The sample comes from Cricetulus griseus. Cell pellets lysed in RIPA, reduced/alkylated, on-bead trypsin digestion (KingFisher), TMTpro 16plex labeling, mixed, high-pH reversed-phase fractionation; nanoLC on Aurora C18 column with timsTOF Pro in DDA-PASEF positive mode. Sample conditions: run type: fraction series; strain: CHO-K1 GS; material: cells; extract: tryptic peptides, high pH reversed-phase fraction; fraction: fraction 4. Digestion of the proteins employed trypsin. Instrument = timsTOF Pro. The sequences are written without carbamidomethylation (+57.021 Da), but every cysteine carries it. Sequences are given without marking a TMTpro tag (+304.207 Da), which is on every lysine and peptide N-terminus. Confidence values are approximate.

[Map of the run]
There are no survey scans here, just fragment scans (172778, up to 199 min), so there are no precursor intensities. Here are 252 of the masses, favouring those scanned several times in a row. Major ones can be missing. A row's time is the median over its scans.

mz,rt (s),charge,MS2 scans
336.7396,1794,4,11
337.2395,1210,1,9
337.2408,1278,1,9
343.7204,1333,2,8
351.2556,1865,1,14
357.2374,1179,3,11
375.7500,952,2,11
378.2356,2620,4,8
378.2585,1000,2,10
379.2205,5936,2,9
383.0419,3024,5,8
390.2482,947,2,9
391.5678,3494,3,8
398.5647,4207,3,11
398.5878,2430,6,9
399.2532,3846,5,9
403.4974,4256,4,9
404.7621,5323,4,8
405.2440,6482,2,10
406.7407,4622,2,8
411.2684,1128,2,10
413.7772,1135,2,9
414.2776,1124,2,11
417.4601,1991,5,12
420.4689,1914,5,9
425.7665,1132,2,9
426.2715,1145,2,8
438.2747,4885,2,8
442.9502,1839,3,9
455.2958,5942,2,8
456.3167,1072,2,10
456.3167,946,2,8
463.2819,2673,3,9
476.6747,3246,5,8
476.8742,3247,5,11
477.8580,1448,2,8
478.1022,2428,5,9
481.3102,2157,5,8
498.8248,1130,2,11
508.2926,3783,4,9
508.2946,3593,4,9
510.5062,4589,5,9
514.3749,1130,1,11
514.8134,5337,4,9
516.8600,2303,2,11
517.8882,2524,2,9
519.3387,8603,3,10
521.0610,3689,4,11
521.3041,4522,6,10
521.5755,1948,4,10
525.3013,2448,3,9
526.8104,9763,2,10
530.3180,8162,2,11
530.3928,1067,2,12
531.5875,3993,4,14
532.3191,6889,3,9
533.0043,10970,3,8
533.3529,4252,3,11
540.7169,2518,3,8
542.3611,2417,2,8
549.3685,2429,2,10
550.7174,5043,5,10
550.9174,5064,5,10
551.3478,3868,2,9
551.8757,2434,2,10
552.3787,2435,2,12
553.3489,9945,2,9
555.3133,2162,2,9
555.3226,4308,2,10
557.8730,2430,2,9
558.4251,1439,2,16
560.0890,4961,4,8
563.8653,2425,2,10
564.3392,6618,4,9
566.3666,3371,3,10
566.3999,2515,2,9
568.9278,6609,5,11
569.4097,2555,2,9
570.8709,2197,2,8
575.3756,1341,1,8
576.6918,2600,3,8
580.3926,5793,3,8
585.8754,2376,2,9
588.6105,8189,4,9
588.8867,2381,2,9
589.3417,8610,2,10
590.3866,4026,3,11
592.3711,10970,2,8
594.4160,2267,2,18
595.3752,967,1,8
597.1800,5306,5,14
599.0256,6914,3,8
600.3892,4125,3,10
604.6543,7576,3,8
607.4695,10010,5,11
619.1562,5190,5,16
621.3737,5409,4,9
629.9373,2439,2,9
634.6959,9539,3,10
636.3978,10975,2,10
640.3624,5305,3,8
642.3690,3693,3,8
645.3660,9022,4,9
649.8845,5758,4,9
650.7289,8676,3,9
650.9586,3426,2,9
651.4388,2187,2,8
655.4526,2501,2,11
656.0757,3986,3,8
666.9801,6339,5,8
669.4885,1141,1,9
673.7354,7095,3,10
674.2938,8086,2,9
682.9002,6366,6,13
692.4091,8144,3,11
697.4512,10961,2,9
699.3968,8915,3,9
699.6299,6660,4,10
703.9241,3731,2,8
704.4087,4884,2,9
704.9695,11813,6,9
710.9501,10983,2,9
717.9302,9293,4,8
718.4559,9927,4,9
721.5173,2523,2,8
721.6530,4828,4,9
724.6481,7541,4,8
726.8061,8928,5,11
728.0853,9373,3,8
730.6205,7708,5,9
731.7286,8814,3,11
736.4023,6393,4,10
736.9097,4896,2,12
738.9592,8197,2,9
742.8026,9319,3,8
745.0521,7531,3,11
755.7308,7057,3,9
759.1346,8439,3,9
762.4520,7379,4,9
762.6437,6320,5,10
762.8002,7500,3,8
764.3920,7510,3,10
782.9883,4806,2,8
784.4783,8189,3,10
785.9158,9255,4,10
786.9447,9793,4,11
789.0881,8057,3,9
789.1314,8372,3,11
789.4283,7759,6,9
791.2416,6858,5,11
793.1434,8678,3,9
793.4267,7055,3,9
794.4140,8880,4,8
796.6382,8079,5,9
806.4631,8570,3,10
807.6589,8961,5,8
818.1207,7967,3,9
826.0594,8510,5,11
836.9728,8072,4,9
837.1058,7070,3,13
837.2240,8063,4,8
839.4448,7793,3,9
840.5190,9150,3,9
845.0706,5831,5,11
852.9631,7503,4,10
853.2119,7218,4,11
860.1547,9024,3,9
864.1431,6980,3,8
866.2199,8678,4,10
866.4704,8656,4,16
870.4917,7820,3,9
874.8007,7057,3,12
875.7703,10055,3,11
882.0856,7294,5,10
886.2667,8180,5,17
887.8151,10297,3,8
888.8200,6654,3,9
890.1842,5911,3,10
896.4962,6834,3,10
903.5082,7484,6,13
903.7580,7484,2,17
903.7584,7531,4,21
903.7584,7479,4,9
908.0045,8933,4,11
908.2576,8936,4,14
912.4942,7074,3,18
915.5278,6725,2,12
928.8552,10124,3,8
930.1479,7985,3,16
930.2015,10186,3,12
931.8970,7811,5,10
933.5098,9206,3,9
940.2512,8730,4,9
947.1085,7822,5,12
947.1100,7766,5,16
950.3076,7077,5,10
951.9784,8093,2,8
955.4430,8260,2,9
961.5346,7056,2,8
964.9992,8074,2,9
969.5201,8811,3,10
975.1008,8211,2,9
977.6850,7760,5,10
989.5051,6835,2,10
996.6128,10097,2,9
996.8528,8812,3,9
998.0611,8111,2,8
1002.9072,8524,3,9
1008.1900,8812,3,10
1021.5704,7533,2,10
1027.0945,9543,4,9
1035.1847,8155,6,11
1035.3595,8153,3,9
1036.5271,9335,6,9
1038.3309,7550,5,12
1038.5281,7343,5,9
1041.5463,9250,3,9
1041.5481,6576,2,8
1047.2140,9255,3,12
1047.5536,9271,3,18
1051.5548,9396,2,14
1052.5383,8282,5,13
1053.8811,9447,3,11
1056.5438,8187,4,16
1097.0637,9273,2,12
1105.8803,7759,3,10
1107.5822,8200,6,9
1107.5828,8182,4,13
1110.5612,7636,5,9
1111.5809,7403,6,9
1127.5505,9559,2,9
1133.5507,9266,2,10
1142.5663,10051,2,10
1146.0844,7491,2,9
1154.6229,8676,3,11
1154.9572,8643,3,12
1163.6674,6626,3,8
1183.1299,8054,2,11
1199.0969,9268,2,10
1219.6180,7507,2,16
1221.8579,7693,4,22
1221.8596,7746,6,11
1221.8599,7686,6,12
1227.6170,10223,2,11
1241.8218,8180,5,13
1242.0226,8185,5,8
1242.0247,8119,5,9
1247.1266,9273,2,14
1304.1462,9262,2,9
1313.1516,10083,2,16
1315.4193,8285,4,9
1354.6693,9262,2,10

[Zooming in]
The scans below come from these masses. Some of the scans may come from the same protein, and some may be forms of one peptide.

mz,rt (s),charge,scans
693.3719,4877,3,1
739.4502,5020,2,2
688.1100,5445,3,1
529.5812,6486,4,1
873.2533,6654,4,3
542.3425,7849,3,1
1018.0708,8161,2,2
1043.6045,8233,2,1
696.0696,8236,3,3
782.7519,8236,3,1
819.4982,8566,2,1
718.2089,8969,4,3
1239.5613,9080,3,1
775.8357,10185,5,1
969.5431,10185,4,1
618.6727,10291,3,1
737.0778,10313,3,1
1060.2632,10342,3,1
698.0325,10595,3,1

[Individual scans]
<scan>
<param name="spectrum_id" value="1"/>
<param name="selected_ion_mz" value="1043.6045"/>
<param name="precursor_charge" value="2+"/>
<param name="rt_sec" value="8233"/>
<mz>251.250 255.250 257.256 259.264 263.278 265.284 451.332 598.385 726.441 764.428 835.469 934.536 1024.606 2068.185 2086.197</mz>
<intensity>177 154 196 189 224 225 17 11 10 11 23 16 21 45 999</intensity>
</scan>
Putative IDs:
  LSQMAVQGLQQFK: probable, 90%
Interpreted peaks: 2086.197 -> precursor | 835.469 -> b5 | 1024.606 -> y6 | 934.536 -> b6 | 764.428 -> b4 | 598.385 -> y2 | 726.441 -> y3

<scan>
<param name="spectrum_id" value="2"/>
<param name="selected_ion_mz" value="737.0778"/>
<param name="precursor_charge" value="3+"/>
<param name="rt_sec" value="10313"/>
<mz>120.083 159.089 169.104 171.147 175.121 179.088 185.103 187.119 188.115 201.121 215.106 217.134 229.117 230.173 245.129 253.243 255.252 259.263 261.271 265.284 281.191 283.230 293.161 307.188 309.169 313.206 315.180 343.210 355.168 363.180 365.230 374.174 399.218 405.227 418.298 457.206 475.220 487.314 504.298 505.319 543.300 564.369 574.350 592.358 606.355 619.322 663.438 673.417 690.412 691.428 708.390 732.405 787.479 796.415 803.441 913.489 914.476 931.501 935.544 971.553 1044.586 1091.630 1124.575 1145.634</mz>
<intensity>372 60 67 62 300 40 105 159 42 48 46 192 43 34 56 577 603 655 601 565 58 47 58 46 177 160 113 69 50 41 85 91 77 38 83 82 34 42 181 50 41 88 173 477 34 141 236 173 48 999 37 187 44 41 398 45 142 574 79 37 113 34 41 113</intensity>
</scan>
Putative IDs:
  LSSVPFETIQALDVVMR: secure, 99%
Interpreted peaks: 691.428 -> b4 | 931.501 -> y8 | 592.358 -> b3 | 803.441 -> y7 | 120.083 -> imm F | 175.121 -> y1 | 663.438 -> a4 | 217.134 -> int. PF-CO | 732.405 -> y6 | 504.298 -> y4 | 673.417 -> b4-H2O | 574.350 -> b3-H2O | 914.476 -> y8-NH3 | 619.322 -> y5 | 1145.634 -> y10 | 1044.586 -> y9 | 564.369 -> a3 | 418.298 -> b1 | 935.544 -> b6 | 245.129 -> int. PF | 201.121 -> int. LD-CO | 913.489 -> y8-H2O | 229.117 -> int. LD | 487.314 -> b2-H2O | 405.227 -> y3 | 475.220 -> int. PFET

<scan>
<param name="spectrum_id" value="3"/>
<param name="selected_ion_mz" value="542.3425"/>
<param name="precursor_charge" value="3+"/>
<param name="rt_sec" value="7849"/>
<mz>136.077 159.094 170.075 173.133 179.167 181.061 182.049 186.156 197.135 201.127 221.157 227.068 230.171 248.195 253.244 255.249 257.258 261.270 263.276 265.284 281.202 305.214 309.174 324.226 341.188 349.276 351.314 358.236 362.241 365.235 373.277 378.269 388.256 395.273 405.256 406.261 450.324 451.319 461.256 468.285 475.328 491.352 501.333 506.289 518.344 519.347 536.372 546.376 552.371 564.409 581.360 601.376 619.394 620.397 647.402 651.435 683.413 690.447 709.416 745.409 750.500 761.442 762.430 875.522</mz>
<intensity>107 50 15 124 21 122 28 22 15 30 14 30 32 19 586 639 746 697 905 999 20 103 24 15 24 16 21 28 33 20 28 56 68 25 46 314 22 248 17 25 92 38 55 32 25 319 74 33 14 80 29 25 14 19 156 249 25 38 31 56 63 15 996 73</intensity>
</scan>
Putative IDs:
  TIQDLVSLK: secure, 99%
Interpreted peaks: 762.430 -> b4 | 519.347 -> b2 | 406.261 -> b1 | 651.435 -> y3 | 451.319 -> y1 | 647.402 -> b3 | 305.214 -> tag ion | 564.409 -> y2 | 875.522 -> b5 | 750.500 -> y4 | 378.269 -> a1 | 745.409 -> b4-NH3 | 501.333 -> b2-H2O | 491.352 -> a2 | 601.376 -> y8-H2O++

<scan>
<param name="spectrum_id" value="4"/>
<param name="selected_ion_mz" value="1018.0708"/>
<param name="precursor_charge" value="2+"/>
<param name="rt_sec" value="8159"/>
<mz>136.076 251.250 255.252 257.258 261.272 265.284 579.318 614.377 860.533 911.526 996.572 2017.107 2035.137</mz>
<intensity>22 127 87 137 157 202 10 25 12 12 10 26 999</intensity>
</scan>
Putative IDs:
  TTQIYTYFVYK: probable, 90%
Interpreted peaks: 2035.137 -> precursor | 614.377 -> y2 | 136.076 -> imm Y | 860.533 -> y4 | 911.526 -> b5

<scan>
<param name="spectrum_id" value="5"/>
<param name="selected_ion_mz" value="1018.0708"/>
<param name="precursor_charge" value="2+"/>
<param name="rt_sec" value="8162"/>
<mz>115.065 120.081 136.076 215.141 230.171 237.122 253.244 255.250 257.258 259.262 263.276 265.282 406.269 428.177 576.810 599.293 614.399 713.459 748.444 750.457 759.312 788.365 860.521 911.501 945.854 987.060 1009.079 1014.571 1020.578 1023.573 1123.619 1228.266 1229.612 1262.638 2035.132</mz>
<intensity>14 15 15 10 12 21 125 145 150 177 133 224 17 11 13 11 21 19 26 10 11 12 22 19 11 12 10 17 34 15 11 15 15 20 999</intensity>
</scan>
Putative IDs:
  TTQIYTYFVYK: probable, 90%
Interpreted peaks: 2035.132 -> precursor | 748.444 -> b4 | 860.521 -> y4 | 911.501 -> b5 | 713.459 -> y3 | 406.269 -> b1 | 1023.573 -> y5 | 120.081 -> imm F | 136.076 -> imm Y | 1009.079 -> precursor-H2O++

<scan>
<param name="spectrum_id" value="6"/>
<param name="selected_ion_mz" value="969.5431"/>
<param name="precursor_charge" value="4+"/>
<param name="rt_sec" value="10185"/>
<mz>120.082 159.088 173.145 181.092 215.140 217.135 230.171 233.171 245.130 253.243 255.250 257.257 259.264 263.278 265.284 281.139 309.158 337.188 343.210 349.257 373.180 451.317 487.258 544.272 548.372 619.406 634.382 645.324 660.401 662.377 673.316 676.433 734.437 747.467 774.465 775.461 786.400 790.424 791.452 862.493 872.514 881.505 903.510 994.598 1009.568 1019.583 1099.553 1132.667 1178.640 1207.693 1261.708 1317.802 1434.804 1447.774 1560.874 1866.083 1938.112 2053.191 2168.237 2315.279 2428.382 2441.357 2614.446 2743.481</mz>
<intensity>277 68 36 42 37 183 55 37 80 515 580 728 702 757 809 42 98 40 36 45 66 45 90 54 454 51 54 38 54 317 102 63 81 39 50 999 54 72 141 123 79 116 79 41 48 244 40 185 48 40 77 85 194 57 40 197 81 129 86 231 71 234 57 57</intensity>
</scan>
Putative IDs:
  TAGQLPFLEGEIFDSVKPGLSAFADQPK: secure, 99%
Interpreted peaks: 775.461 -> b5 | 548.372 -> y2 | 662.377 -> b4 | 120.082 -> imm F | 1019.583 -> b7 | 2441.357 -> b17 | 2315.279 -> y16 | 1434.804 -> y11 | 1132.667 -> b8 | 791.452 -> y4 | 2053.191 -> y14 | 862.493 -> y5 | 673.316 -> int. PFLEGE | 487.258 -> int. PFLE | 2168.237 -> y15 | 734.437 -> int. DSVK | 872.514 -> b6 | 1261.708 -> b9 | 2428.382 -> y17 | 676.433 -> y3 | 2743.481 -> y20 | 2614.446 -> y19 | 1447.774 -> b11 | 634.382 -> a4 | 544.272 -> int. PFLEG | 619.406 -> int. SVK | 1009.568 -> y6 | 451.317 -> y1 | 1560.874 -> b12 | 747.467 -> a5

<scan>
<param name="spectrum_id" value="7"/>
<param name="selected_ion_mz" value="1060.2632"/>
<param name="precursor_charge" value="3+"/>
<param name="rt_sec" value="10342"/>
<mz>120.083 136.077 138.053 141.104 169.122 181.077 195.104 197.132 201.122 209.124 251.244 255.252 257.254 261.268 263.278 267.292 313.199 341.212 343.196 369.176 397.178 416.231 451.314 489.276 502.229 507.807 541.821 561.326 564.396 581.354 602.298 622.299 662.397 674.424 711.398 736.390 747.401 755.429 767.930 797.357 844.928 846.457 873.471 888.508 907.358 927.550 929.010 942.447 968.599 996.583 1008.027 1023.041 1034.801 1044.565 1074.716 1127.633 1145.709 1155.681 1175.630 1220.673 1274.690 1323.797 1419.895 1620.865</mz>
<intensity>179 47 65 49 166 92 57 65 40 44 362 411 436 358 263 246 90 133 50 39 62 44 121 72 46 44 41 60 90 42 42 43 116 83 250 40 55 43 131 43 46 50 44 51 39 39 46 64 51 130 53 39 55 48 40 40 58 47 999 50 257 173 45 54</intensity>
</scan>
Putative IDs:
  GAGALSQSQAVFLSSFPAVYSELLK: probable, 90%
Interpreted peaks: 1175.630 -> b10 | 1274.690 -> b11 | 120.083 -> imm F | 1323.797 -> y9 | 451.314 -> y1 | 662.397 -> y9++ | 564.396 -> y2 | 674.424 -> b5 | 561.326 -> b4 | 1155.681 -> y7 | 136.077 -> imm Y

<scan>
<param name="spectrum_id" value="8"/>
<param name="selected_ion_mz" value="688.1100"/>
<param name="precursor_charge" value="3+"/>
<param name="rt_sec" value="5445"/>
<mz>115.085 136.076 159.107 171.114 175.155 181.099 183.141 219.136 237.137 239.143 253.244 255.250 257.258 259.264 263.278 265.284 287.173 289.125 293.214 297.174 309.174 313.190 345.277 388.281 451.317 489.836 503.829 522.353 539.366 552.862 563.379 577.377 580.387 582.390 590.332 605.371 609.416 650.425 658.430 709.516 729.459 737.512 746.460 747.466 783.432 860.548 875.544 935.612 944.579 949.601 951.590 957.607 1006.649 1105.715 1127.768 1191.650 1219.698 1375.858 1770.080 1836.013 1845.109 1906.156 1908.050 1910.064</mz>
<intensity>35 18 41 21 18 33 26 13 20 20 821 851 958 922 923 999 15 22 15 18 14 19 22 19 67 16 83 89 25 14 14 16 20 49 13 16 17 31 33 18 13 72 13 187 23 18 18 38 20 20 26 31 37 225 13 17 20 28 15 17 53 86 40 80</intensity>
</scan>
Putative IDs:
  KPTAVPLPQAK: probable, 90%
Interpreted peaks: 1105.715 -> b5 | 747.466 -> y4 | 522.353 -> y2 | 503.829 -> b4++ | 737.512 -> b1 | 451.317 -> y1 | 935.612 -> b3 | 1006.649 -> b4 | 658.430 -> b7++ | 957.607 -> y6 | 860.548 -> y5 | 709.516 -> a1 | 729.459 -> y4-H2O

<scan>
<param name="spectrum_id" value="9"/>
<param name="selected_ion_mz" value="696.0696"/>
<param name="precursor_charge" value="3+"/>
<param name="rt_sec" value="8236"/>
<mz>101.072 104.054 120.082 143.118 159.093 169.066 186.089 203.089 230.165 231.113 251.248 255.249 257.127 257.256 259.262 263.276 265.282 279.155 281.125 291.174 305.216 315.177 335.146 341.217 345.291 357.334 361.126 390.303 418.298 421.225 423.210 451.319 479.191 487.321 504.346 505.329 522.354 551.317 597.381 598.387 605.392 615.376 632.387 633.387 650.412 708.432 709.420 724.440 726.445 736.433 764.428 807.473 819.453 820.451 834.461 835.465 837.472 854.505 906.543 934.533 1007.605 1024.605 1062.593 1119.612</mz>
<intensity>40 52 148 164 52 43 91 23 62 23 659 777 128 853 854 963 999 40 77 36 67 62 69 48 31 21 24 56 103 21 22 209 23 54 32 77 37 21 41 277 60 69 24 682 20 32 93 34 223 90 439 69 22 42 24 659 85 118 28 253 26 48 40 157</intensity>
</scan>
Same neutral mass as scan 1, at another charge and at about the same time. The peaks in common include that scan's b4, b5, b6, y2, y3 and y6.
Putative IDs:
  LSQMAVQGLQQFK: secure, 99%
Interpreted peaks: 633.387 -> b3 | 835.465 -> b5 | 764.428 -> b4 | 598.387 -> y2 | 934.533 -> b6 | 726.445 -> y3 | 451.319 -> y1 | 1119.612 -> b8 | 120.082 -> imm F | 854.505 -> y4 | 418.298 -> b1 | 709.420 -> y3-NH3 | 736.433 -> a4 | 837.472 -> y4-NH3 | 505.329 -> b2 | 615.376 -> b3-H2O | 807.473 -> a5 | 305.216 -> tag ion | 605.392 -> a3 | 390.303 -> a1 | 487.321 -> b2-H2O | 104.054 -> imm M | 1024.605 -> y6 | 1062.593 -> b7 | 101.072 -> imm Q | 708.432 -> y3-H2O | 906.543 -> a6

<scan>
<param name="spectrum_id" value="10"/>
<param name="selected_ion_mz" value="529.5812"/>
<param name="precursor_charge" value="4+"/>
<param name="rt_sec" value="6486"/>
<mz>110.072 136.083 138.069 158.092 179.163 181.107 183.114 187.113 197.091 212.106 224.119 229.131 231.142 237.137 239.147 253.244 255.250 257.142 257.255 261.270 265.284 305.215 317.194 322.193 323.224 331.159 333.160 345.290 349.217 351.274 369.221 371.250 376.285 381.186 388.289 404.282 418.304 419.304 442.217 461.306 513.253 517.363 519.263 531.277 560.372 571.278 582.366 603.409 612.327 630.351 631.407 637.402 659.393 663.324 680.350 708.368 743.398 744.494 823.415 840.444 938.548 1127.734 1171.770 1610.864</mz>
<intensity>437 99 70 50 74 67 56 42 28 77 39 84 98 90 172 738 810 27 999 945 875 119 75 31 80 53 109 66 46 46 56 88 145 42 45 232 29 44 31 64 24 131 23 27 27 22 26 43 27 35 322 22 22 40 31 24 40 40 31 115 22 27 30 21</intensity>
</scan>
Putative IDs:
  VLNIVKPNVAHFR: secure, 99%
Interpreted peaks: 110.072 -> imm H | 631.407 -> b3 | 404.282 -> b1 | 376.285 -> a1 | 517.363 -> b2 | 305.215 -> tag ion | 840.444 -> y7 | 158.092 -> y1-NH3 | 603.409 -> a3 | 743.398 -> y6 | 744.494 -> b4 | 442.217 -> y3-NH3 | 823.415 -> y7-NH3 | 612.327 -> y5-NH3 | 513.253 -> y4-NH3 | 519.263 -> int. PNVAH

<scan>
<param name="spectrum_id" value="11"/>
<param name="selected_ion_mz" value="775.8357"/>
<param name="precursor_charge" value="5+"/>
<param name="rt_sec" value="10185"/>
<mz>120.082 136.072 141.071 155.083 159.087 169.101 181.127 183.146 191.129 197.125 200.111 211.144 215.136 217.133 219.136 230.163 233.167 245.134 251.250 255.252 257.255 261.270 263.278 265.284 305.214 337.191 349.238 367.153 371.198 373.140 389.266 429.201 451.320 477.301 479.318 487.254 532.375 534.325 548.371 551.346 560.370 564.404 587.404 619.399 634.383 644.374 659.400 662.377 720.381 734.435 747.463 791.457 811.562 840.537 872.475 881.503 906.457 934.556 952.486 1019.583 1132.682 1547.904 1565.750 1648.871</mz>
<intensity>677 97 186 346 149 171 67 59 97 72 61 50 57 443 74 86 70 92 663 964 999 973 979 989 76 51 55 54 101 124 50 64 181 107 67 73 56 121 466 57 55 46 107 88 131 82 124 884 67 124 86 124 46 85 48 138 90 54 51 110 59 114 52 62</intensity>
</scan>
The same neutral mass as scan 6, at another charge and at about the same time. The peaks in common include that scan's b4, b7, b8, y1, y2 and y4.
Putative IDs:
  TAGQLPFLEGEIFDSVKPGLSAFADQPK: probable, 90%
Interpreted peaks: 662.377 -> b4 | 120.082 -> imm F | 548.371 -> y2 | 451.320 -> y1 | 634.383 -> a4 | 734.435 -> int. DSVK | 791.457 -> y4 | 659.400 -> y3-NH3 | 534.325 -> b3 | 1019.583 -> b7 | 477.301 -> b2 | 644.374 -> b4-H2O | 305.214 -> tag ion | 487.254 -> int. PFLE | 429.201 -> int. LEGE | 1132.682 -> b8

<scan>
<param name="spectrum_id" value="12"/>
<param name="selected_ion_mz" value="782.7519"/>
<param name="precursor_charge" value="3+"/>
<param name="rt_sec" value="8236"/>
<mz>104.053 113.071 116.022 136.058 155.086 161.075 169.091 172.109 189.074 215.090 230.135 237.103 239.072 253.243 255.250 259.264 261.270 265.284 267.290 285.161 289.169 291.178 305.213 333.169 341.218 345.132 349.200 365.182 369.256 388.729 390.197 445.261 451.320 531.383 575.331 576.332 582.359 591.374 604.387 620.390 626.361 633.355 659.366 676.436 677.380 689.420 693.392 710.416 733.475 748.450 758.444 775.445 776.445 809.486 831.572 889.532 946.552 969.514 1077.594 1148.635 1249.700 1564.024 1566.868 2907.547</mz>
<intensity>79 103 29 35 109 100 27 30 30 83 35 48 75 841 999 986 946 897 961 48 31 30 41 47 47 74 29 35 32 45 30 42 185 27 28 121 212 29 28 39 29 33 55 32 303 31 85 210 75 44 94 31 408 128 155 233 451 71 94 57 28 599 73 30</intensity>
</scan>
Putative IDs:
  VGDTVLGMATQCVQMK: secure, 99%
Interpreted peaks: 946.552 -> b7 | 776.445 -> b5 | 677.380 -> b4 | 889.532 -> b6 | 582.359 -> y2 | 710.416 -> y3 | 451.320 -> y1 | 809.486 -> y4 | 576.332 -> b3 | 758.444 -> b5-H2O | 1077.594 -> b8 | 693.392 -> y3-NH3 | 104.053 -> imm M | 969.514 -> y5 | 1148.635 -> b9 | 659.366 -> b4-H2O | 748.450 -> a5 | 305.213 -> tag ion

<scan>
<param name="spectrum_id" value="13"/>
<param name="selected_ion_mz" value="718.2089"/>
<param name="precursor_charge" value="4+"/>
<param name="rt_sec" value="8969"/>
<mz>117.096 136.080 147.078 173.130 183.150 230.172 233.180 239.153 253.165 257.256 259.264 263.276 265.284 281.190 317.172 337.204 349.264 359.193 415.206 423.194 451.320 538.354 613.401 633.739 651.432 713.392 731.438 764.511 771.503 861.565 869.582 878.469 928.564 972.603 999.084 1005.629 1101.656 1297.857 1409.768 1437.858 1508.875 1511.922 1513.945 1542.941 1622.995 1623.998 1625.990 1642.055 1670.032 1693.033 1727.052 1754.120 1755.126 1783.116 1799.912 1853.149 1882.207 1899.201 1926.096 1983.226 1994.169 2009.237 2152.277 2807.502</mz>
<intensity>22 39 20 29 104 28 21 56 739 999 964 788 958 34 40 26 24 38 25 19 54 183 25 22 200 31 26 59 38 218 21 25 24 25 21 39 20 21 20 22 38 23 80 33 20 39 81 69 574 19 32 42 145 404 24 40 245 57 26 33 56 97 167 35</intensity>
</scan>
Putative IDs: unidentified

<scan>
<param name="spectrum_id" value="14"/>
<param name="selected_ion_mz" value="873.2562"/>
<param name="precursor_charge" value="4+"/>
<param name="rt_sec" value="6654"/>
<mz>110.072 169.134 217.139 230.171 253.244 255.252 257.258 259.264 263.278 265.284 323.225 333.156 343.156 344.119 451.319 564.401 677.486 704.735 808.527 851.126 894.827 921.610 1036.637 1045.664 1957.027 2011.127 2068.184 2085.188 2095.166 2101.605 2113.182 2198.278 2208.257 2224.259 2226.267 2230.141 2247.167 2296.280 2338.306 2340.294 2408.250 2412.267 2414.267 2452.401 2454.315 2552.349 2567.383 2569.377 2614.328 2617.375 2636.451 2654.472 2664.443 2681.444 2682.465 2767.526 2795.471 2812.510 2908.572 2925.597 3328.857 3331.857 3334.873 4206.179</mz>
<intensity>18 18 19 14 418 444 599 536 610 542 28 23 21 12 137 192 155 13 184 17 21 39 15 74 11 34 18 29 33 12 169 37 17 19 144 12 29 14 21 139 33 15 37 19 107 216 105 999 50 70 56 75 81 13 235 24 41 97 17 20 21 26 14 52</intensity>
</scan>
Putative IDs: none found

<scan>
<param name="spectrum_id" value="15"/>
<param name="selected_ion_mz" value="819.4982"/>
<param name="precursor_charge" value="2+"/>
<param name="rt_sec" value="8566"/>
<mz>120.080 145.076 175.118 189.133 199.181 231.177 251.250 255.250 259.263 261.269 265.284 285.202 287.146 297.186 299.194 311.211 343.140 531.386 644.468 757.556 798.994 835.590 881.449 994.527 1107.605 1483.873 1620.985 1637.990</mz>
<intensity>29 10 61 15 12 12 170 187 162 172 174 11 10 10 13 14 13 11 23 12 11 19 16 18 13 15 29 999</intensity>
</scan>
Putative IDs:
  LILISTNGSFIR: probable, 90%
Interpreted peaks: 1637.990 -> precursor | 175.118 -> y1 | 120.080 -> imm F | 644.468 -> b3 | 994.527 -> y9 | 881.449 -> y8 | 1107.605 -> y10 | 757.556 -> b4 | 531.386 -> b2

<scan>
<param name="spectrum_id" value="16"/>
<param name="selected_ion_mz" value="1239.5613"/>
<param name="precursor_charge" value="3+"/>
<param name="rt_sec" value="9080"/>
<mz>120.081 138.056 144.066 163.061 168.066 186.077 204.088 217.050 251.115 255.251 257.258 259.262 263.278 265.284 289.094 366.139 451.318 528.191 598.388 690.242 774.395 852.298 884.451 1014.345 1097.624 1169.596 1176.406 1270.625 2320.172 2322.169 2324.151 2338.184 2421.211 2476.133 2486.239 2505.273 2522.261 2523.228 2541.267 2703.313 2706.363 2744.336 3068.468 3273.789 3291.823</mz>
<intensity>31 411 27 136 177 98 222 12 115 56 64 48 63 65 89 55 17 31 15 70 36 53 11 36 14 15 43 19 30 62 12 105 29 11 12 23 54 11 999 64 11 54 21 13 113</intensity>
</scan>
Putative IDs:
  DYLTSFEMFN[+1378.4757]STFK: probable, 90%
Interpreted peaks: 2541.267 -> Y1 | 138.056 -> ox HexNAc fragment | 204.088 -> ox HexNAc | 168.066 -> ox HexNAc-2H2O | 2338.184 -> Y0 | 186.077 -> ox HexNAc-H2O | 366.139 -> ox HexHexNAc | 2744.336 -> Y2 | 120.081 -> imm F | 528.191 -> ox Hex2HexNAc | 144.066 -> ox HexNAc fragment | 3068.468 -> Y4 | 451.318 -> y1 | 598.388 -> y2 | 1169.596 -> Y0++ | 884.451 -> b5

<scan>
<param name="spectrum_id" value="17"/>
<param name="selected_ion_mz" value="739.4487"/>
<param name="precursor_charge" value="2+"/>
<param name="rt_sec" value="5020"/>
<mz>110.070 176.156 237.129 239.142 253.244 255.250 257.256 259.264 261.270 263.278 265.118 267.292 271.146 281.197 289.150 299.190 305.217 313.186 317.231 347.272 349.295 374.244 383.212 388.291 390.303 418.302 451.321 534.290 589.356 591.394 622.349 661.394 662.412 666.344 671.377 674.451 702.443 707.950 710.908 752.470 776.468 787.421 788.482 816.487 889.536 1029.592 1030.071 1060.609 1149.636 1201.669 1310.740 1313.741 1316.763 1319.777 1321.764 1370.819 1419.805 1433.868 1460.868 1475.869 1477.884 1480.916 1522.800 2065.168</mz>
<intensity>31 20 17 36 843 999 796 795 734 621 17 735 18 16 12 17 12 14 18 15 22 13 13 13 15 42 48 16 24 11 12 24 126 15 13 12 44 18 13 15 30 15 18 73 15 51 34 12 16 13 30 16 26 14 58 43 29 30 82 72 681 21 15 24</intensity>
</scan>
Putative IDs:
  VANLNNPK: probable, 90%
Interpreted peaks: 1477.884 -> precursor | 662.412 -> y3 | 816.487 -> b5 | 451.321 -> y1 | 702.443 -> b4 | 589.356 -> b3 | 889.536 -> y5 | 674.451 -> a4

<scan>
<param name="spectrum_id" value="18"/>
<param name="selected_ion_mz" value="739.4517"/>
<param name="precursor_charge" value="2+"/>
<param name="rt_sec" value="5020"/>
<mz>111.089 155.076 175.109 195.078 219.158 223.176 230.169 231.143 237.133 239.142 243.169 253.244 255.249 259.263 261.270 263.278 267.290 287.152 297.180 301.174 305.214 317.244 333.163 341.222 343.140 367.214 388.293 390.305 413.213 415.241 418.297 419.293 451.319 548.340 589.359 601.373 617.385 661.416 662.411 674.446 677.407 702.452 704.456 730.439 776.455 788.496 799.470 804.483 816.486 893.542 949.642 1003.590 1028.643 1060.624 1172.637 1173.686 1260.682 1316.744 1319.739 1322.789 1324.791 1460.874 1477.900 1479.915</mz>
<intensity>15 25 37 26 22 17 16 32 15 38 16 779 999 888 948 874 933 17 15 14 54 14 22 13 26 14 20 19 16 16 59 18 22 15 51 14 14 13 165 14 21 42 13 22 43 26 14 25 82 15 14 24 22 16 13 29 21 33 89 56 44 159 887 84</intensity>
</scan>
The same precursor as scan 17 and at about the same time. Recurring here: that scan's b3, b4, b5, y1 and y3.
Putative IDs:
  VANLNNPK: probable, 90%
Interpreted peaks: 1477.900 -> precursor | 662.411 -> y3 | 816.486 -> b5 | 305.214 -> tag ion | 589.359 -> b3 | 776.455 -> y4 | 702.452 -> b4 | 788.496 -> a5 | 1003.590 -> y6 | 451.319 -> y1 | 730.439 -> precursor-H2O++ | 799.470 -> b5-NH3 | 674.446 -> a4

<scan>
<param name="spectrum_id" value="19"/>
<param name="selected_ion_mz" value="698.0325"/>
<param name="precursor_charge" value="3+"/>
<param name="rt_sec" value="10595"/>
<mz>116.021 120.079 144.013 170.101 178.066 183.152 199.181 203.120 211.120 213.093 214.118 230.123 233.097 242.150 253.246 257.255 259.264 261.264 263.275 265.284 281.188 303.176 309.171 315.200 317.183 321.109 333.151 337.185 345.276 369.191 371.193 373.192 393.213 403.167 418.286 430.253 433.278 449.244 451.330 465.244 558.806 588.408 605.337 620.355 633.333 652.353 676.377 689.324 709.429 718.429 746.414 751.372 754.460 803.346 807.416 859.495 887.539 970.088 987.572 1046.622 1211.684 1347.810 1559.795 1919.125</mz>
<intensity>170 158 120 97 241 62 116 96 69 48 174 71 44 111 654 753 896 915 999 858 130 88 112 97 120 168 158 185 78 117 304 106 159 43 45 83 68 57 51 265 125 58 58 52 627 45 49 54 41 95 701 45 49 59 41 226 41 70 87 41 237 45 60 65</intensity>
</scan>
Putative IDs:
  CPALLQEMVNVICQL: favoured, 80%
Interpreted peaks: 746.414 -> b4 | 633.333 -> b3 | 465.244 -> b1 | 859.495 -> b5 | 242.150 -> y2-H2O | 987.572 -> b6 | 1559.795 -> b11 | 605.337 -> a3 | 403.167 -> y3-NH3

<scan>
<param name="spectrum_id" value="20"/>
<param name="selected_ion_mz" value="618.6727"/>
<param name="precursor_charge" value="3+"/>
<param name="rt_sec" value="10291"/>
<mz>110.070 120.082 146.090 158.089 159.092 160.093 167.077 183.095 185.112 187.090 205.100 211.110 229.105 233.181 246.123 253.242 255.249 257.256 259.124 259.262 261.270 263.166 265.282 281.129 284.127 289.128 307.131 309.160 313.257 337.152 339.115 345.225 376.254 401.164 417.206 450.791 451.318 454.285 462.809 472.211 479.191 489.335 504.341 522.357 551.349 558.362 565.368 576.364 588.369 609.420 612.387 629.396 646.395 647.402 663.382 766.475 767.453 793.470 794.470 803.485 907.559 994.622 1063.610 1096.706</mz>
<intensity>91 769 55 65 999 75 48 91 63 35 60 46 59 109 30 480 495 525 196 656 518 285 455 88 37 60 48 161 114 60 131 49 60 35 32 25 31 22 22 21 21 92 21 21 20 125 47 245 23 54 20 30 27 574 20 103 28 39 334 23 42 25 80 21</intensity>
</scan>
Putative IDs: none found

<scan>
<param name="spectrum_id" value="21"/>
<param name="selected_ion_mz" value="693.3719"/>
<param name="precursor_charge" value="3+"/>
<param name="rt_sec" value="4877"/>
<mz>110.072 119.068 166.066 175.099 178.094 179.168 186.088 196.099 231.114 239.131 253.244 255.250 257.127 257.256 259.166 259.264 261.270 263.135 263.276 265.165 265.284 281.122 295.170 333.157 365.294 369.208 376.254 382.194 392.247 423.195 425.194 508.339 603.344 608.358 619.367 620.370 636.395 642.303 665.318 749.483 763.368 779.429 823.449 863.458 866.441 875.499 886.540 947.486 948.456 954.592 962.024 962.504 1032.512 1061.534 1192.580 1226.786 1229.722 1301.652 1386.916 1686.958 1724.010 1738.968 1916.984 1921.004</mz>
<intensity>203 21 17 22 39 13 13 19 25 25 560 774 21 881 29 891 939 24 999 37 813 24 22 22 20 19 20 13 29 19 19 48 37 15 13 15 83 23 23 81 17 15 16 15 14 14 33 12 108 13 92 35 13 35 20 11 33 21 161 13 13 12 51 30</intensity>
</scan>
Putative IDs:
  SPNCQGLMHLQGK: probable, 90%
Interpreted peaks: 110.072 -> imm H | 948.456 -> b6 | 636.395 -> y3 | 749.483 -> y4 | 508.339 -> y2 | 603.344 -> b3 | 1061.534 -> b7 | 886.540 -> y5 | 392.247 -> b1 | 665.318 -> b9++ | 1192.580 -> b8 | 763.368 -> b4 | 619.367 -> y3-NH3

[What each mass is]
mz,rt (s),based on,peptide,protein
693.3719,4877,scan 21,SPNCQGLMHLQGK,Wdr82
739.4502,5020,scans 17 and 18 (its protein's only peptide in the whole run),VANLNNPK,Transcription elongation factor A N-terminal and central domain-containing protein (G3I187) (rests on one peptide)
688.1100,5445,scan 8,KPTAVPLPQAK,Translocation protein SEC63 homolog (A0A8C2MZU6)
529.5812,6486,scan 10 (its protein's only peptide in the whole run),VLNIVKPNVAHFR,Tamm41 (rests on one peptide)
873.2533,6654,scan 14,unlabelled,-
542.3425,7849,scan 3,TIQDLVSLK,Translocation protein SEC63 homolog (A0A8C2MZU6)
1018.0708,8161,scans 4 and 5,TTQIYTYFVYK,Translocation protein SEC63 homolog (A0A8C2MZU6)
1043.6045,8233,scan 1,LSQMAVQGLQQFK,Translocation protein SEC63 homolog (A0A8C2MZU6)
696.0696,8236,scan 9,LSQMAVQGLQQFK,Translocation protein SEC63 homolog (A0A8C2MZU6)
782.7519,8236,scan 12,VGDTVLGMATQCVQMK,Ago2
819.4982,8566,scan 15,LILISTNGSFIR,Wdr82
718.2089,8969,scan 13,unlabelled,-
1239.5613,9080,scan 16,DYLTSFEMFN[+1378.4757]STFK,Entpd5
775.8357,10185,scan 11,TAGQLPFLEGEIFDSVKPGLSAFADQPK,Entpd5
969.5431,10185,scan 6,TAGQLPFLEGEIFDSVKPGLSAFADQPK,Entpd5
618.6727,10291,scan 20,unlabelled,-
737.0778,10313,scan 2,LSSVPFETIQALDVVMR,Ago2
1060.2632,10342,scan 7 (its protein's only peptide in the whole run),GAGALSQSQAVFLSSFPAVYSELLK,Dedicator of cytokinesis protein 4 (A0A8C2N3E3) (rests on one peptide)
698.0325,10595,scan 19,CPALLQEMVNVICQL (uncertain),"Translocation protein SEC63 homolog (A0A8C2MZU6), if the peptide is right"

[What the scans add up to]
- Scans 1, 3, 4, 5, 8 and 9: 4 peptides of Translocation protein SEC63 homolog (A0A8C2MZU6). These scans cover residues 227-237, 369-381, 408-416 and 535-545 of its 760 residues. Scan 19 may belong here too.
- Scans 2 and 12: 2 peptides of Protein argonaute-2 (Ago2, A0A9J7GUR3). These scans cover residues 153-169 and 537-552 of its 861 residues.
- Scans 6, 11 and 16: 2 peptides of nucleoside diphosphate phosphatase (Entpd5, A0A9J7G2G6). These scans cover residues 96-123 and 248-261 of its 500 residues.
- Scans 15 and 21: 2 peptides of WD repeat-containing protein 82 (Wdr82, A0A8C2MQP7). These scans cover residues 138-150 and 208-219 of its 313 residues.